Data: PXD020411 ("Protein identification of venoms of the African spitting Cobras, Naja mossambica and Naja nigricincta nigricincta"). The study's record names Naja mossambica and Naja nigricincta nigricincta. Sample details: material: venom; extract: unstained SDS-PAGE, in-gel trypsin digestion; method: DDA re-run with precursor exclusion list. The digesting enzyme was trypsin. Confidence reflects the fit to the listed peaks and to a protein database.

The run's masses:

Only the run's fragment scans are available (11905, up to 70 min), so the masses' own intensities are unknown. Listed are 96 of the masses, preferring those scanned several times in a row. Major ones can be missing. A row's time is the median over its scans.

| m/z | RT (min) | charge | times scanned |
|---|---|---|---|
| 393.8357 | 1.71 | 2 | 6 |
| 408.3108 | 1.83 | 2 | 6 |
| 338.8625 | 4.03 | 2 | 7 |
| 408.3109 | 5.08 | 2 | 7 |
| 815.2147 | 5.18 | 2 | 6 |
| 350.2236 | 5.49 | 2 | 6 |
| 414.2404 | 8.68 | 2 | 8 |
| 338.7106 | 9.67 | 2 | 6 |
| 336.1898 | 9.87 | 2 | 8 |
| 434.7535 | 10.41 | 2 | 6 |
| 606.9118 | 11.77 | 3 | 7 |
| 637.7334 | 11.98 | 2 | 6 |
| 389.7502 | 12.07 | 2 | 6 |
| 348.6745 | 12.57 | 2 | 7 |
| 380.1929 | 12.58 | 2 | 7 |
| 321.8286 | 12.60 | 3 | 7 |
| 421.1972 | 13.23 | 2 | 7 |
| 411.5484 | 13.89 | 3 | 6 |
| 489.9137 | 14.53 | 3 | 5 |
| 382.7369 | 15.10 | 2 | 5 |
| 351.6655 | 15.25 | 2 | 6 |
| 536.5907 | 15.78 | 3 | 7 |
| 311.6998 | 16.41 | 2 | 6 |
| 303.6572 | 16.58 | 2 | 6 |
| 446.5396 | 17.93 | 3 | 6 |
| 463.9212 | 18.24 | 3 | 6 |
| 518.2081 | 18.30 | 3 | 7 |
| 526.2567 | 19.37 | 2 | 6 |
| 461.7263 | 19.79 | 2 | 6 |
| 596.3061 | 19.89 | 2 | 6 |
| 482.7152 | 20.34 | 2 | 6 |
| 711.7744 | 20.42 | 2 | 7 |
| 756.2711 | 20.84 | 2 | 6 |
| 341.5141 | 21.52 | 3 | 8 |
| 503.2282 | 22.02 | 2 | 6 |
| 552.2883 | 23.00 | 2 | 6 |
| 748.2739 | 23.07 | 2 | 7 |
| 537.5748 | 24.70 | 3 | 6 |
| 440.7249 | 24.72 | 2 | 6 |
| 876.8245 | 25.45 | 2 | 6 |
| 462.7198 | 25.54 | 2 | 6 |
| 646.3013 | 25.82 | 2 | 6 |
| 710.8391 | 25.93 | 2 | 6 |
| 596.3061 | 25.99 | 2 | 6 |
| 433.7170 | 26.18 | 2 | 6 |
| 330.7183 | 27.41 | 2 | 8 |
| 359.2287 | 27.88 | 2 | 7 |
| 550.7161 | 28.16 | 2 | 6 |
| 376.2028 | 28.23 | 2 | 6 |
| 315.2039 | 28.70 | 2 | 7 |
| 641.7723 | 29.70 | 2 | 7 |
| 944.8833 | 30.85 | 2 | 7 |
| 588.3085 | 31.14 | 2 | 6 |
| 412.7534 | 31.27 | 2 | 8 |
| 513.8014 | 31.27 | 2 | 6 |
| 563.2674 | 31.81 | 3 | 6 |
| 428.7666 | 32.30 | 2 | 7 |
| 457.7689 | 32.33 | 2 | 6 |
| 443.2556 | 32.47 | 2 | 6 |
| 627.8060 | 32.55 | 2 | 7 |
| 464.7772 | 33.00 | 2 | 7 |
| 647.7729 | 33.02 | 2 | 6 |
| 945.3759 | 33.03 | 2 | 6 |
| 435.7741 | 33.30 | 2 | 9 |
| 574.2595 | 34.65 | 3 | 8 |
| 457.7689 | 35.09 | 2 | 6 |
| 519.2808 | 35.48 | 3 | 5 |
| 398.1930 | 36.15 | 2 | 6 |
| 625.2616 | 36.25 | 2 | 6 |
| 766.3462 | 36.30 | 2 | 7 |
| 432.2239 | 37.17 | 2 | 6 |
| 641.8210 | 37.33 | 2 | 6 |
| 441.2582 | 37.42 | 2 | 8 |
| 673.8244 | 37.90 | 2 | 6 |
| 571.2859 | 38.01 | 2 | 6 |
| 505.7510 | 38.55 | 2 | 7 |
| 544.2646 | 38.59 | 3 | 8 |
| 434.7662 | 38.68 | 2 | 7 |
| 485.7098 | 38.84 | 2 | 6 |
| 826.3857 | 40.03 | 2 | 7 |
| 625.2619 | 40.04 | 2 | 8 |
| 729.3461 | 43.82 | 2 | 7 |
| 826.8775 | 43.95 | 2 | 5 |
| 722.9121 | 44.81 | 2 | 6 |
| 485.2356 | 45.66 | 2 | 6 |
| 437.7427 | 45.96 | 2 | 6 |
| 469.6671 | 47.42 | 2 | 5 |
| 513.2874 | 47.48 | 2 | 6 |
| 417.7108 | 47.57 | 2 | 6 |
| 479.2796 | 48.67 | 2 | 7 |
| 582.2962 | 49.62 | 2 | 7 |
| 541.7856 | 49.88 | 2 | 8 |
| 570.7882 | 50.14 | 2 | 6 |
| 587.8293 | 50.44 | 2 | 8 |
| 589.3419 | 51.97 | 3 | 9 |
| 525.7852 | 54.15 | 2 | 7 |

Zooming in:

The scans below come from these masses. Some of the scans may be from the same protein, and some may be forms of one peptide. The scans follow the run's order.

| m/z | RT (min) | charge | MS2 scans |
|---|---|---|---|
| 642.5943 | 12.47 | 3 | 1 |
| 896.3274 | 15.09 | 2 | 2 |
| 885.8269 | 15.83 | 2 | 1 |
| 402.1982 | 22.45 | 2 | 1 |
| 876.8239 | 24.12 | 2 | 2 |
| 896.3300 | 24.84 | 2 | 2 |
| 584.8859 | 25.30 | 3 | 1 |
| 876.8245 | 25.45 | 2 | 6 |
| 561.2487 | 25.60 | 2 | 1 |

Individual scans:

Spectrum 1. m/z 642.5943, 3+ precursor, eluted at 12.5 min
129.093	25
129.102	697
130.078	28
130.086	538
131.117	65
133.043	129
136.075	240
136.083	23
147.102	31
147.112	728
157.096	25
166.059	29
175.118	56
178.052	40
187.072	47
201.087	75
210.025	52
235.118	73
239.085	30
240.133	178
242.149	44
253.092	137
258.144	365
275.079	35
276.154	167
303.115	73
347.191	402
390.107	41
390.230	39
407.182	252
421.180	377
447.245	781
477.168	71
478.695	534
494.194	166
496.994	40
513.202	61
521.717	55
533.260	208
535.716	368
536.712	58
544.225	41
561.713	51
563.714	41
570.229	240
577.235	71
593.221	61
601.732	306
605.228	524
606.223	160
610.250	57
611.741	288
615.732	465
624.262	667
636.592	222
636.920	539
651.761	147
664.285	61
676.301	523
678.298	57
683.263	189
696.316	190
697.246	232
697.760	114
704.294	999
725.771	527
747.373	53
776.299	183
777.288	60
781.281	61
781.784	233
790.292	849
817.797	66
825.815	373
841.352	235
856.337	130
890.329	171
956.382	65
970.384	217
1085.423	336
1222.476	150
Best hit: RC(cam)C(cam)QVHDNC(cam)YGEAEK
P(correct): 0.99
Protein: Basic phospholipase A2 CM-II (P00603, Naja mossambica)
Peaks accounted for: {"704.294": "b5", "790.292": "b12 2+", "147.112": "y1", "129.102": "y1-H2O", "636.920": "precursor-NH3 3+", "130.086": "y1-NH3", "478.695": "b7 2+", "725.771": "b11 2+", "605.228": "b4", "676.301": "a5", "615.732": "b9 2+", "347.191": "y3", "421.180": "b6 2+", "825.815": "b13 2+", "535.716": "b8 2+", "258.144": "y2-H2O", "1085.423": "y9", "611.741": "y10 2+", "136.075": "imm(Y)", "841.352": "b6", "781.784": "b12-NH3 2+", "636.592": "precursor-H2O 3+", "970.384": "y8", "533.260": "y5", "696.316": "y6", "890.329": "b14 2+", "276.154": "y2", "1222.476": "y10", "253.092": "int(HD)", "856.337": "y7", "133.043": "imm(C(cam))", "201.087": "int(EA)", "303.115": "b4 2+", "477.168": "b3", "577.235": "a4", "956.382": "b7", "781.281": "b12-H2O 2+", "678.298": "y6-H2O", "187.072": "int(GE)", "390.107": "int(DNC(cam))", "275.079": "int(NC(cam))", "239.085": "b3 2+"}

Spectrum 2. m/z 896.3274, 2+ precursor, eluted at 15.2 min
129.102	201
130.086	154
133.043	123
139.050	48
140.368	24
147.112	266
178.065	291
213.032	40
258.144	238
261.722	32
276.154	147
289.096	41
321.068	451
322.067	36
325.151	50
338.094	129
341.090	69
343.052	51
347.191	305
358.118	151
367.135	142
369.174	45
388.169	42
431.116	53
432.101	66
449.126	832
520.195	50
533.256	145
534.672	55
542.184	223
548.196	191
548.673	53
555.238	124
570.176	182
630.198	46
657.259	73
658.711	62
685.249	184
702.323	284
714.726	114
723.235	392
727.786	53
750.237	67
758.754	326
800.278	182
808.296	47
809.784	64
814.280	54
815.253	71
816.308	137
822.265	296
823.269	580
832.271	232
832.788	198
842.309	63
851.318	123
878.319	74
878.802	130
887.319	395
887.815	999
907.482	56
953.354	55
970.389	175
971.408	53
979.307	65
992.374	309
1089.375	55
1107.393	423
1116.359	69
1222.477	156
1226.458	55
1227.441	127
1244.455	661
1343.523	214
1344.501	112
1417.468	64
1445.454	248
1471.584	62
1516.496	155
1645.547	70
Best hit: unidentified

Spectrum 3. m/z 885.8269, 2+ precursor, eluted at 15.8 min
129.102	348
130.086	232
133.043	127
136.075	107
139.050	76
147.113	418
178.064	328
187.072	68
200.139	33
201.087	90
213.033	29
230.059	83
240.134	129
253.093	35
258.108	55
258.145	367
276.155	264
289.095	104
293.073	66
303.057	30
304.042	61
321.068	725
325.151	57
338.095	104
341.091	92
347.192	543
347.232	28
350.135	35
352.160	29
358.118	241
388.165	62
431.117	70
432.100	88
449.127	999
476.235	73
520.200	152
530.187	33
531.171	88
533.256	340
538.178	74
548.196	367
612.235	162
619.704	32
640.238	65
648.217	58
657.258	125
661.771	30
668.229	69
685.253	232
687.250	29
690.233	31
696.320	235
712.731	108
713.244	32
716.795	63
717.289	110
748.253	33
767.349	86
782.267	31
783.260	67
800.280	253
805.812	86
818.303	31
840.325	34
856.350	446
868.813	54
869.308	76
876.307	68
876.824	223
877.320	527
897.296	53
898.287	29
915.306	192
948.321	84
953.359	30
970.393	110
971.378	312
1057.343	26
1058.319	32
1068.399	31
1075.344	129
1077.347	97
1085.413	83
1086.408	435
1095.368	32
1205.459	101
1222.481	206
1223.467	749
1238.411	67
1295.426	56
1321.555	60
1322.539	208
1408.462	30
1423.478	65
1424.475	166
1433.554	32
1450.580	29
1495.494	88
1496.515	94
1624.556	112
Compared with scan 1, this peptide measures about 155.12 Da lighter. The peaks in common include that scan's y1, y2, y3, y5, y6 and y7. Shifted by that mass, divided by the ion's charge: scan 1's b9 2+ to 538.178 (b8 2+ here), b11 2+ to 648.217 (b10 2+ here), b12 2+ to 712.731 (b11 2+ here), b13 2+ to 748.253 (b12 2+ here).
Best hit: C(cam)C(cam)QVHDN(deam)C(cam)YGEAEK
P(correct): 0.99
Protein: Basic phospholipase A2 CM-II (P00603, Naja mossambica)
Peaks accounted for: {"449.127": "b3", "1223.467": "y10", "321.068": "b2", "347.192": "y3", "877.320": "precursor-NH3 2+", "856.350": "y7", "1086.408": "y9", "147.113": "y1", "548.196": "b4", "258.145": "y2-H2O", "129.102": "y1-H2O", "533.256": "y5", "971.378": "y8", "276.155": "y2", "800.280": "b6", "696.320": "y6", "685.253": "b5", "130.086": "y1-NH3", "876.824": "precursor-H2O 2+", "1322.539": "y11", "915.306": "b7", "1424.475": "b11", "612.235": "y10 2+", "520.200": "a4", "1075.344": "b8", "133.043": "a1", "657.258": "a5", "1624.556": "b13", "717.289": "y12-NH3 2+", "712.731": "b11 2+", "136.075": "imm(Y)", "289.095": "int(C(cam)Q)", "1205.459": "y10-H2O", "201.087": "int(EA)", "531.171": "b4-NH3", "432.100": "b3-NH3", "1495.494": "b12", "805.812": "y13 2+", "538.178": "b8 2+", "476.235": "y4", "431.117": "b3-H2O", "668.229": "b5-NH3", "187.072": "int(GE)", "783.260": "b6-NH3", "1238.411": "b9", "293.073": "a2", "716.795": "y12-H2O 2+", "388.165": "int(C(cam)QV)", "648.217": "b10 2+", "1295.426": "b10", "258.108": "int(GEA)", "897.296": "b7-H2O", "253.093": "int(HD)", "350.135": "int(YGE)", "748.253": "b12 2+", "530.187": "b4-H2O", "1433.554": "y12-NH3", "619.704": "b9 2+", "1058.319": "b8-NH3", "1068.399": "y9-H2O", "782.267": "b6-H2O", "953.359": "y8-H2O", "303.057": "b2-H2O", "661.771": "y11 2+", "1450.580": "y12", "898.287": "b7-NH3", "352.160": "int(VHD)"}

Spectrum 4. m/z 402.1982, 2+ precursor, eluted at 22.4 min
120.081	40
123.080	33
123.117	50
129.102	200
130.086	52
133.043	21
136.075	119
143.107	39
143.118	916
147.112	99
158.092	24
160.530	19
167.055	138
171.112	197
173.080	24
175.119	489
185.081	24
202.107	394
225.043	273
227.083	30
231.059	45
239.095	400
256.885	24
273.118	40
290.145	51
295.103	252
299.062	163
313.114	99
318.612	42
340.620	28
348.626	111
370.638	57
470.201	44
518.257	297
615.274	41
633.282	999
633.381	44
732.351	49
Best hit: AVDDLDR
P(correct): 0.99
Protein: Basic phospholipase A2 CM-II (P00603, Naja mossambica)
Peaks accounted for: {"633.282": "y5", "143.118": "a2", "175.119": "y1", "518.257": "y4", "171.112": "b2", "290.145": "y2", "732.351": "y6", "231.059": "int(DD)", "615.274": "y5-H2O", "273.118": "y2-NH3", "158.092": "y1-NH3"}

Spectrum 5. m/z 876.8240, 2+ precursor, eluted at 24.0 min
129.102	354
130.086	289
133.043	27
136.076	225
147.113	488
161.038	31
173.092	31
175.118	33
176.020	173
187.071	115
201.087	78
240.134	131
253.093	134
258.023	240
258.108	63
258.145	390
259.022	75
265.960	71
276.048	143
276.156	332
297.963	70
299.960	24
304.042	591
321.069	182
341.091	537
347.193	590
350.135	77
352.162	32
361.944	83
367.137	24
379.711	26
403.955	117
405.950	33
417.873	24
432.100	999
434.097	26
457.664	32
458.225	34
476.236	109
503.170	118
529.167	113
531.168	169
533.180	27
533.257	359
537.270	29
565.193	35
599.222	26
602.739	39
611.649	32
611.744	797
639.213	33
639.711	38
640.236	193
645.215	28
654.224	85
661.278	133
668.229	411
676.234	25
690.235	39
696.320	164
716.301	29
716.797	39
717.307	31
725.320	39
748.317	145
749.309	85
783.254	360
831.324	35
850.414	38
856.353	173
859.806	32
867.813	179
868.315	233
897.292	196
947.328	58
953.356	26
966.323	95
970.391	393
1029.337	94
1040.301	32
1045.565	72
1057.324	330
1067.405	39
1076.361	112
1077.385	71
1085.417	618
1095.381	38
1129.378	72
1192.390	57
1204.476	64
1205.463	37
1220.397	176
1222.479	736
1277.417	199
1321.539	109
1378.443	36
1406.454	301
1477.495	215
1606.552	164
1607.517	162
Relative to scan 3, this peptide measures about 18.01 Da lighter. Recurring here: scan 3's b2, y1, y2, y3, y4, y5, y6 and y7. Shifted by that mass, divided by the ion's charge: scan 3's b7 to 897.292, b8 to 1057.324, b8 2+ to 529.167, b9 to 1220.397, b10 to 1277.417.
Best hit: C(cam)C(cam)Q(-nh3)VHDNC(cam)YGEAEK
P(correct): 0.90
Protein: Basic phospholipase A2 CM-II (P00603, Naja mossambica)
Peaks accounted for: {"432.100": "b3", "611.744": "y10 2+", "1222.479": "y10", "1085.417": "y9", "347.193": "y3", "147.113": "y1", "668.229": "b5", "970.391": "y8", "258.145": "y2-H2O", "783.254": "b6", "533.257": "y5", "129.102": "y1-H2O", "276.156": "y2", "1057.324": "b8", "1406.454": "b11", "130.086": "y1-NH3", "868.315": "precursor-NH3 2+", "136.076": "imm(Y)", "1477.495": "b12", "1277.417": "b10", "897.292": "b7", "640.236": "a5", "321.069": "b2", "867.813": "precursor-H2O 2+", "1220.397": "b9", "856.353": "y7", "531.168": "b4", "696.320": "y6", "253.093": "int(HD)", "661.278": "y11 2+", "187.071": "int(GE)", "529.167": "b8 2+", "476.236": "y4", "1321.539": "y11", "1029.337": "a8", "201.087": "int(EA)", "350.135": "int(YGE)", "1204.476": "y10-H2O", "258.108": "int(GEA)", "1192.390": "a9", "1067.405": "y9-H2O", "602.739": "y10-H2O 2+", "716.797": "y12 2+", "639.711": "b10 2+ 13C", "1205.463": "y10-NH3", "458.225": "y4-H2O", "639.213": "b10 2+", "352.162": "int(VHD)", "1040.301": "b8-NH3", "173.092": "int(EA-CO)", "133.043": "a1", "367.137": "int(HDN)"}

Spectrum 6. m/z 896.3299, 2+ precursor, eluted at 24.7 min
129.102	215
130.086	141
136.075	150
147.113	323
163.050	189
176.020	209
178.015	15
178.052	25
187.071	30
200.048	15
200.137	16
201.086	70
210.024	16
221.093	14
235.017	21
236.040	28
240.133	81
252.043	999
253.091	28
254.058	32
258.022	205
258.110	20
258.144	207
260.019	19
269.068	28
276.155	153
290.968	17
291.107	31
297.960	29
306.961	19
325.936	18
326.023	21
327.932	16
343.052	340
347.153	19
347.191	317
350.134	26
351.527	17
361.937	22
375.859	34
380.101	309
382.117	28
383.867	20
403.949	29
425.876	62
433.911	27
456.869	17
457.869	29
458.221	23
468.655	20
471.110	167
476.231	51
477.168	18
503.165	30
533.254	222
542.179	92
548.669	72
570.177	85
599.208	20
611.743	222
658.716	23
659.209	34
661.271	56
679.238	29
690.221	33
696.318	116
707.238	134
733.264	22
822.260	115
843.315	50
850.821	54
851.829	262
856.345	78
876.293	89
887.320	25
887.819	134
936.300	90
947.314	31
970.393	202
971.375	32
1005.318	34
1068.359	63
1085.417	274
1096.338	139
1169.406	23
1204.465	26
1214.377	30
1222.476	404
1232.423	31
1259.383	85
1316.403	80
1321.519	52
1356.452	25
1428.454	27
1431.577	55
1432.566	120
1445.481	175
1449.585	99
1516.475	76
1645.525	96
Best hit: unknown

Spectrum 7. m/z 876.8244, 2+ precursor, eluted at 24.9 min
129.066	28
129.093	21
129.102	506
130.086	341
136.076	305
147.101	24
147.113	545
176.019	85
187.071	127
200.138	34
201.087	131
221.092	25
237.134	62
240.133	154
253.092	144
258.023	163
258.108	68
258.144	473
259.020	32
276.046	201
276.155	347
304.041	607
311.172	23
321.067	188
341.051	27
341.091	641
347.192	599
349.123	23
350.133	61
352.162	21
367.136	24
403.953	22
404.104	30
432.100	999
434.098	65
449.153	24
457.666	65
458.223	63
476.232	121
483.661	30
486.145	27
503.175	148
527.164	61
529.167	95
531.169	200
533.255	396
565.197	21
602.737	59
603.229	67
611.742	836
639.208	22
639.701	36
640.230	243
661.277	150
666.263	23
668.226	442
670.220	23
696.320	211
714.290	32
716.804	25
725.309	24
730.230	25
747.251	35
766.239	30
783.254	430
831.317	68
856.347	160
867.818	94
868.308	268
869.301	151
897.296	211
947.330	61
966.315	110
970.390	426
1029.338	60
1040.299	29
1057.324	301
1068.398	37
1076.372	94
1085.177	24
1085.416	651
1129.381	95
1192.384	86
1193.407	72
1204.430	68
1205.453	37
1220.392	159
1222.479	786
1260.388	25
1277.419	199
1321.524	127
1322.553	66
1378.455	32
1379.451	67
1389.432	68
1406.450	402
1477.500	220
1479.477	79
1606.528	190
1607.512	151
Same precursor as scan 5. Recurring here: that scan's y5, y6, y7, y8, y9, y10, y10 2+ and y11 2+.
Best hit: C(cam)C(cam)Q(-nh3)VHDNC(cam)YGEAEK
P(correct): 0.90
Protein: Basic phospholipase A2 CM-II (P00603, Naja mossambica)
Peaks accounted for: {"432.100": "b3", "611.742": "y10 2+", "1222.479": "y10", "1085.416": "y9", "347.192": "y3", "147.113": "y1", "129.102": "y1-H2O", "258.144": "y2-H2O", "668.226": "b5", "783.254": "b6", "970.390": "y8", "1406.450": "b11", "533.255": "y5", "276.155": "y2", "130.086": "y1-NH3", "136.076": "imm(Y)", "1057.324": "b8", "868.308": "precursor-NH3 2+", "640.230": "a5", "1477.500": "b12", "696.320": "y6", "897.296": "b7", "531.169": "b4", "1277.419": "b10", "1606.528": "b13", "321.067": "b2", "856.347": "y7", "1220.392": "b9", "869.301": "a7", "661.277": "y11 2+", "503.175": "a4", "253.092": "int(HD)", "201.087": "int(EA)", "187.071": "int(GE)", "476.232": "y4", "529.167": "b8 2+", "867.818": "precursor-H2O 2+", "258.108": "int(GEA)", "1389.432": "b11-NH3", "603.229": "y10-NH3 2+", "458.223": "y4-H2O", "237.134": "int(VH)", "527.164": "int(HDNC(cam))", "350.133": "int(YGE)", "1029.338": "a8", "602.737": "y10-H2O 2+", "1205.453": "y10-NH3", "1068.398": "y9-NH3", "1378.455": "a11", "404.104": "a3", "1040.299": "b8-NH3", "1260.388": "b10-NH3", "221.092": "int(YG)", "449.153": "b7 2+", "367.136": "int(HDN)", "639.208": "b10 2+", "352.162": "int(VHD)"}

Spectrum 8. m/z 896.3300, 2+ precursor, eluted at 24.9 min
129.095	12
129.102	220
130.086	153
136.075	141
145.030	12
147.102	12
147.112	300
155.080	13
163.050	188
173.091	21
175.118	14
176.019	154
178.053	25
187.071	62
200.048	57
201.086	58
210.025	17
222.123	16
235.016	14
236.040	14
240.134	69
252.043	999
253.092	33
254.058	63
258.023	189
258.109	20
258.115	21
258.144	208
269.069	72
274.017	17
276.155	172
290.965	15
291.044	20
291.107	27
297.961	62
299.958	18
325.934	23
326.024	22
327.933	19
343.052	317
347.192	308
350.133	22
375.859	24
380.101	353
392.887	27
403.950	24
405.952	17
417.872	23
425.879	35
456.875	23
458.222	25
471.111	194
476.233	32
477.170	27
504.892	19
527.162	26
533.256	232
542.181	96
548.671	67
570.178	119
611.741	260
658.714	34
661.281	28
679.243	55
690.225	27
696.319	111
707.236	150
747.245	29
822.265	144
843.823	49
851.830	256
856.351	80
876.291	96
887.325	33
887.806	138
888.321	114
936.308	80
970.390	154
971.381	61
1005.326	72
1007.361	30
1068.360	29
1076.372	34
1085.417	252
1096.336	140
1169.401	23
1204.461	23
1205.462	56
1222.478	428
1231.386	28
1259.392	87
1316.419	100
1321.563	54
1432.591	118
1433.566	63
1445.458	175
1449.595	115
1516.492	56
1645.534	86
Best hit: none found

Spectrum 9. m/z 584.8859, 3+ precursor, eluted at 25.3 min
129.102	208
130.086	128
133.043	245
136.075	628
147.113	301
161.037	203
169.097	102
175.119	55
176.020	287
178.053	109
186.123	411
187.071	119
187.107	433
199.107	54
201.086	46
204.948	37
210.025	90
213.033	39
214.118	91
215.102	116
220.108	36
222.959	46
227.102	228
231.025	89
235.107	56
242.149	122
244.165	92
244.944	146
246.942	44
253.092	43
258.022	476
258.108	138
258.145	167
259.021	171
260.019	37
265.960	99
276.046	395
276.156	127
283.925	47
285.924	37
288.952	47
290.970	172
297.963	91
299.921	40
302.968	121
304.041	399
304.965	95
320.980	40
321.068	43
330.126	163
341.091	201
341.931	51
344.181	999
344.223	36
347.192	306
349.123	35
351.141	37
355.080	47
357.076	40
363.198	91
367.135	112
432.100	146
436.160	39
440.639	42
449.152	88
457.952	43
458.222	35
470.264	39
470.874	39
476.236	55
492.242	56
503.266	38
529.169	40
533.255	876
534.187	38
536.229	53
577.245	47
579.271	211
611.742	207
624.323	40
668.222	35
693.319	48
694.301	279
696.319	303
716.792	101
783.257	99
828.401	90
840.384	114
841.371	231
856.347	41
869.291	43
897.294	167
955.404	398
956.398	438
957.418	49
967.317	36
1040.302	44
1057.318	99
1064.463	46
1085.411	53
The same neutral mass as scan 7, in a different charge state and at about the same time. Recurring here: scan 7's y2, y3, y4, y5, y6, y7, y9 and y10 2+.
Best hit: C(cam)C(cam)Q(-nh3)VHDNC(cam)YGEAEK
P(correct): 0.75
Protein: Basic phospholipase A2 CM-II (P00603, Naja mossambica), if the peptide is right
Peaks accounted for: {"533.255": "y5", "136.075": "imm(Y)", "347.192": "y3", "696.319": "y6", "147.113": "y1", "133.043": "a1", "129.102": "y1-H2O", "611.742": "y10 2+", "258.145": "y2-H2O", "897.294": "b7", "330.126": "int(EAE)", "432.100": "b3", "258.108": "int(GEA)", "130.086": "y1-NH3", "276.156": "y2", "367.135": "int(HDN)", "716.792": "y12 2+", "1057.318": "b8", "783.257": "b6", "449.152": "b7 2+", "476.236": "y4", "1085.411": "y9", "1040.302": "b8-NH3", "321.068": "b2", "440.639": "b7-NH3 2+", "856.347": "y7", "529.169": "b8 2+", "458.222": "y4-H2O", "668.222": "b5"}

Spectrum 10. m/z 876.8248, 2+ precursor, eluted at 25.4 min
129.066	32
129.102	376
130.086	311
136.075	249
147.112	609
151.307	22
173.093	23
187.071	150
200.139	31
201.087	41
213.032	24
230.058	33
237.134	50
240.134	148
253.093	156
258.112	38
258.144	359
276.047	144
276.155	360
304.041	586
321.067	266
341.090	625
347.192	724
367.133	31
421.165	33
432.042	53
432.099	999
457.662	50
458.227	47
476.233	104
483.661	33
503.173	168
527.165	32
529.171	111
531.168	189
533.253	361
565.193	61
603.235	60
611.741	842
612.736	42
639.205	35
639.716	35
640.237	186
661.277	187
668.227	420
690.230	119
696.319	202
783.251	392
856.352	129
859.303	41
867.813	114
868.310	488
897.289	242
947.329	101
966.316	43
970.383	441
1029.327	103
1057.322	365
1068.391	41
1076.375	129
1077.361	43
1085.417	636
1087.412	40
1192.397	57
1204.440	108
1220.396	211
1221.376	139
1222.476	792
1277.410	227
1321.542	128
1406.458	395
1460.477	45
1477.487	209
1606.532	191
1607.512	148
Same precursor as scan 7 and at about the same time. A modification may sit on another residue here, which would move the fragments between the two sites. Recurring here: that scan's y5, y6, y7, y8, y9, y10, y10 2+ and y11 2+.
Best hit: C(pyrocam)C(cam)QVHDNC(cam)YGEAEK
P(correct): 0.90
Protein: Basic phospholipase A2 CM-II (P00603, Naja mossambica)
Peaks accounted for: {"432.099": "b3", "611.741": "y10 2+", "1222.476": "y10", "347.192": "y3", "1085.417": "y9", "147.112": "y1", "304.041": "b2", "868.310": "precursor-NH3 2+", "970.383": "y8", "668.227": "b5", "1406.458": "b11", "783.251": "b6", "129.102": "y1-H2O", "1057.322": "b8", "533.253": "y5", "276.155": "y2", "258.144": "y2-H2O", "130.086": "y1-NH3", "136.075": "imm(Y)", "897.289": "b7", "1277.410": "b10", "1220.396": "b9", "1477.487": "b12", "696.319": "y6", "1606.532": "b13", "531.168": "b4", "661.277": "y11 2+", "503.173": "a4", "253.093": "int(HD)", "187.071": "int(GE)", "276.047": "a2", "856.352": "y7", "1321.542": "y11", "867.813": "precursor-H2O 2+", "529.171": "b8 2+", "476.233": "y4", "1029.327": "a8", "1192.397": "a9", "237.134": "int(VH)", "458.227": "y4-H2O", "201.087": "int(EA)", "1068.391": "y9-NH3", "639.205": "b10 2+", "527.165": "int(HDNC(cam))", "367.133": "int(HDN)", "173.093": "int(EA-CO)"}

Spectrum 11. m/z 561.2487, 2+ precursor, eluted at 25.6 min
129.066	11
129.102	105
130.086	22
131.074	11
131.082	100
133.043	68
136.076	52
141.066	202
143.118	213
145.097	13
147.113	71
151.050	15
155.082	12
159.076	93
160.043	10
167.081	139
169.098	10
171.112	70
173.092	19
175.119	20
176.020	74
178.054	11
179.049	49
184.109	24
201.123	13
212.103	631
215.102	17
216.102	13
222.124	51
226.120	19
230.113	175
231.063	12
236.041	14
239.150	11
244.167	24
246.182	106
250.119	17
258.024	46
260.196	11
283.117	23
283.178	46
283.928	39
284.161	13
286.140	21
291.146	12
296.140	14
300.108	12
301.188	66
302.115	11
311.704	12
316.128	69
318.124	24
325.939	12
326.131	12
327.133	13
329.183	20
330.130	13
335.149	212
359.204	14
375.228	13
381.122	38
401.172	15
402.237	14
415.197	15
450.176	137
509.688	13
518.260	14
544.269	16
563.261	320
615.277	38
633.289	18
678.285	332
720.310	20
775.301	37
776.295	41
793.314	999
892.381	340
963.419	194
Best hit: GTAVDDLDRC(cam)
P(correct): 0.99
Protein: Basic phospholipase A2 CM-II (P00603, Naja mossambica)
Peaks accounted for: {"793.314": "y6", "212.103": "b3-H2O", "892.381": "y7", "678.285": "y5", "563.261": "y4", "143.118": "int(AV-CO)", "335.149": "y2", "141.066": "b2-H2O", "963.419": "y8", "230.113": "b3", "450.176": "y3", "131.082": "a2", "159.076": "b2", "171.112": "int(AV)", "133.043": "imm(C(cam))", "301.188": "a4", "179.049": "y1", "775.301": "y6-H2O", "318.124": "y2-NH3", "286.140": "int(AVD)", "329.183": "b4", "173.092": "int(TA)", "215.102": "int(VD)", "330.130": "int(VDD)", "145.097": "int(TA-CO)", "231.063": "int(DD)", "155.082": "int(TA-H2O)"}

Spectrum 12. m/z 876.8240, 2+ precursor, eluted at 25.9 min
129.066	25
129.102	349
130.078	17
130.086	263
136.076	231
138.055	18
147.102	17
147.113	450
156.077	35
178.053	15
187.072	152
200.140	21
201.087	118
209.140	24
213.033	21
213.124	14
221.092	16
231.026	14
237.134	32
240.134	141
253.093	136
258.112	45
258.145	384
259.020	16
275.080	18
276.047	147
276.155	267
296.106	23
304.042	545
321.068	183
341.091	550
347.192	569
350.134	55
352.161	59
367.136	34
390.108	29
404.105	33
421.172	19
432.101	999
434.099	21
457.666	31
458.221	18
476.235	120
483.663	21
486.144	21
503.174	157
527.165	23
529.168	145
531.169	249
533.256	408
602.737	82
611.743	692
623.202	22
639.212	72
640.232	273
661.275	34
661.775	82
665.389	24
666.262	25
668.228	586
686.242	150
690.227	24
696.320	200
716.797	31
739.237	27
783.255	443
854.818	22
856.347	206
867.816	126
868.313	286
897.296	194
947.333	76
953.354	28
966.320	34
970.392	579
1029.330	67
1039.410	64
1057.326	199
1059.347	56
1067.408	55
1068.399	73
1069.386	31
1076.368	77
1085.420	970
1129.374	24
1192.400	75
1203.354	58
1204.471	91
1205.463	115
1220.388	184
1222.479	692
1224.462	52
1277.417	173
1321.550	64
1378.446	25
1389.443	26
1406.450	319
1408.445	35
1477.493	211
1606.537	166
The same precursor as scan 10. Recurring here: that scan's y6, y7, y8, y9, y10, y10 2+, y11 and y11 2+.
Best hit: C(pyrocam)C(cam)QVHDNC(cam)YGEAEK
P(correct): 0.90
Protein: Basic phospholipase A2 CM-II (P00603, Naja mossambica)
Peaks accounted for: {"432.101": "b3", "1085.420": "y9", "1222.479": "y10", "611.743": "y10 2+", "668.228": "b5", "970.392": "y8", "347.192": "y3", "304.042": "b2", "147.113": "y1", "783.255": "b6", "533.256": "y5", "258.145": "y2-H2O", "129.102": "y1-H2O", "1406.450": "b11", "868.313": "precursor-NH3 2+", "640.232": "a5", "276.155": "y2", "130.086": "y1-NH3", "531.169": "b4", "136.076": "imm(Y)", "1477.493": "b12", "856.347": "y7", "696.320": "y6", "1057.326": "b8", "897.296": "b7", "1220.388": "b9", "1277.417": "b10", "1606.537": "b13", "503.174": "a4", "187.072": "int(GE)", "276.047": "a2", "529.168": "b8 2+", "253.093": "int(HD)", "867.816": "precursor-H2O 2+", "476.235": "y4", "201.087": "int(EA)", "1205.463": "y10-NH3", "1204.471": "y10-H2O", "602.737": "y10-H2O 2+", "1192.400": "a9", "1068.399": "y9-NH3", "639.212": "b10 2+", "1029.330": "a8", "1321.550": "y11", "352.161": "int(VHD)", "1203.354": "b9-NH3", "350.134": "int(YGE)", "1067.408": "y9-H2O", "661.275": "y11 2+", "367.136": "int(HDN)", "404.105": "a3", "237.134": "int(VH)", "716.797": "y12-NH3 2+", "390.108": "int(DNC(cam))", "209.140": "int(VH-CO)", "527.165": "int(HDNC(cam))", "421.172": "int(YGEA)", "458.221": "y4-H2O", "275.080": "int(NC(cam))", "221.092": "int(YG)"}

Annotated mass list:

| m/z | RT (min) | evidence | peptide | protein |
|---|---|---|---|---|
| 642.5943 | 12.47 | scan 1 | RC(cam)C(cam)QVHDNC(cam)YGEAEK | Basic phospholipase A2 CM-II (P00603) |
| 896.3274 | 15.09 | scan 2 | not assigned | - |
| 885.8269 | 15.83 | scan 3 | C(cam)C(cam)QVHDN(deam)C(cam)YGEAEK | Basic phospholipase A2 CM-II (P00603) |
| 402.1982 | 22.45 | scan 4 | AVDDLDR | Basic phospholipase A2 CM-II (P00603) |
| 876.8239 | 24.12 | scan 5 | C(cam)C(cam)Q(-nh3)VHDNC(cam)YGEAEK | Basic phospholipase A2 CM-II (P00603) |
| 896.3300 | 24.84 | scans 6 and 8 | not assigned | - |
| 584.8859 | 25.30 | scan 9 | C(cam)C(cam)Q(-nh3)VHDNC(cam)YGEAEK (uncertain) | Basic phospholipase A2 CM-II (P00603), if the peptide is right |
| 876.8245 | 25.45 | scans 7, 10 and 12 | C(cam)C(cam)Q(-nh3)VHDNC(cam)YGEAEK | Basic phospholipase A2 CM-II (P00603) |
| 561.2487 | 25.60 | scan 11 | GTAVDDLDRC(cam) | Basic phospholipase A2 CM-II (P00603) |

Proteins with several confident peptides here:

- Scans 1, 3, 4, 5, 7, 10, 11 and 12: 4 peptides of Basic phospholipase A2 CM-II (P00603, Naja mossambica). These scans cover residues 34-56 of its 118 residues. Scan 9 may belong here too.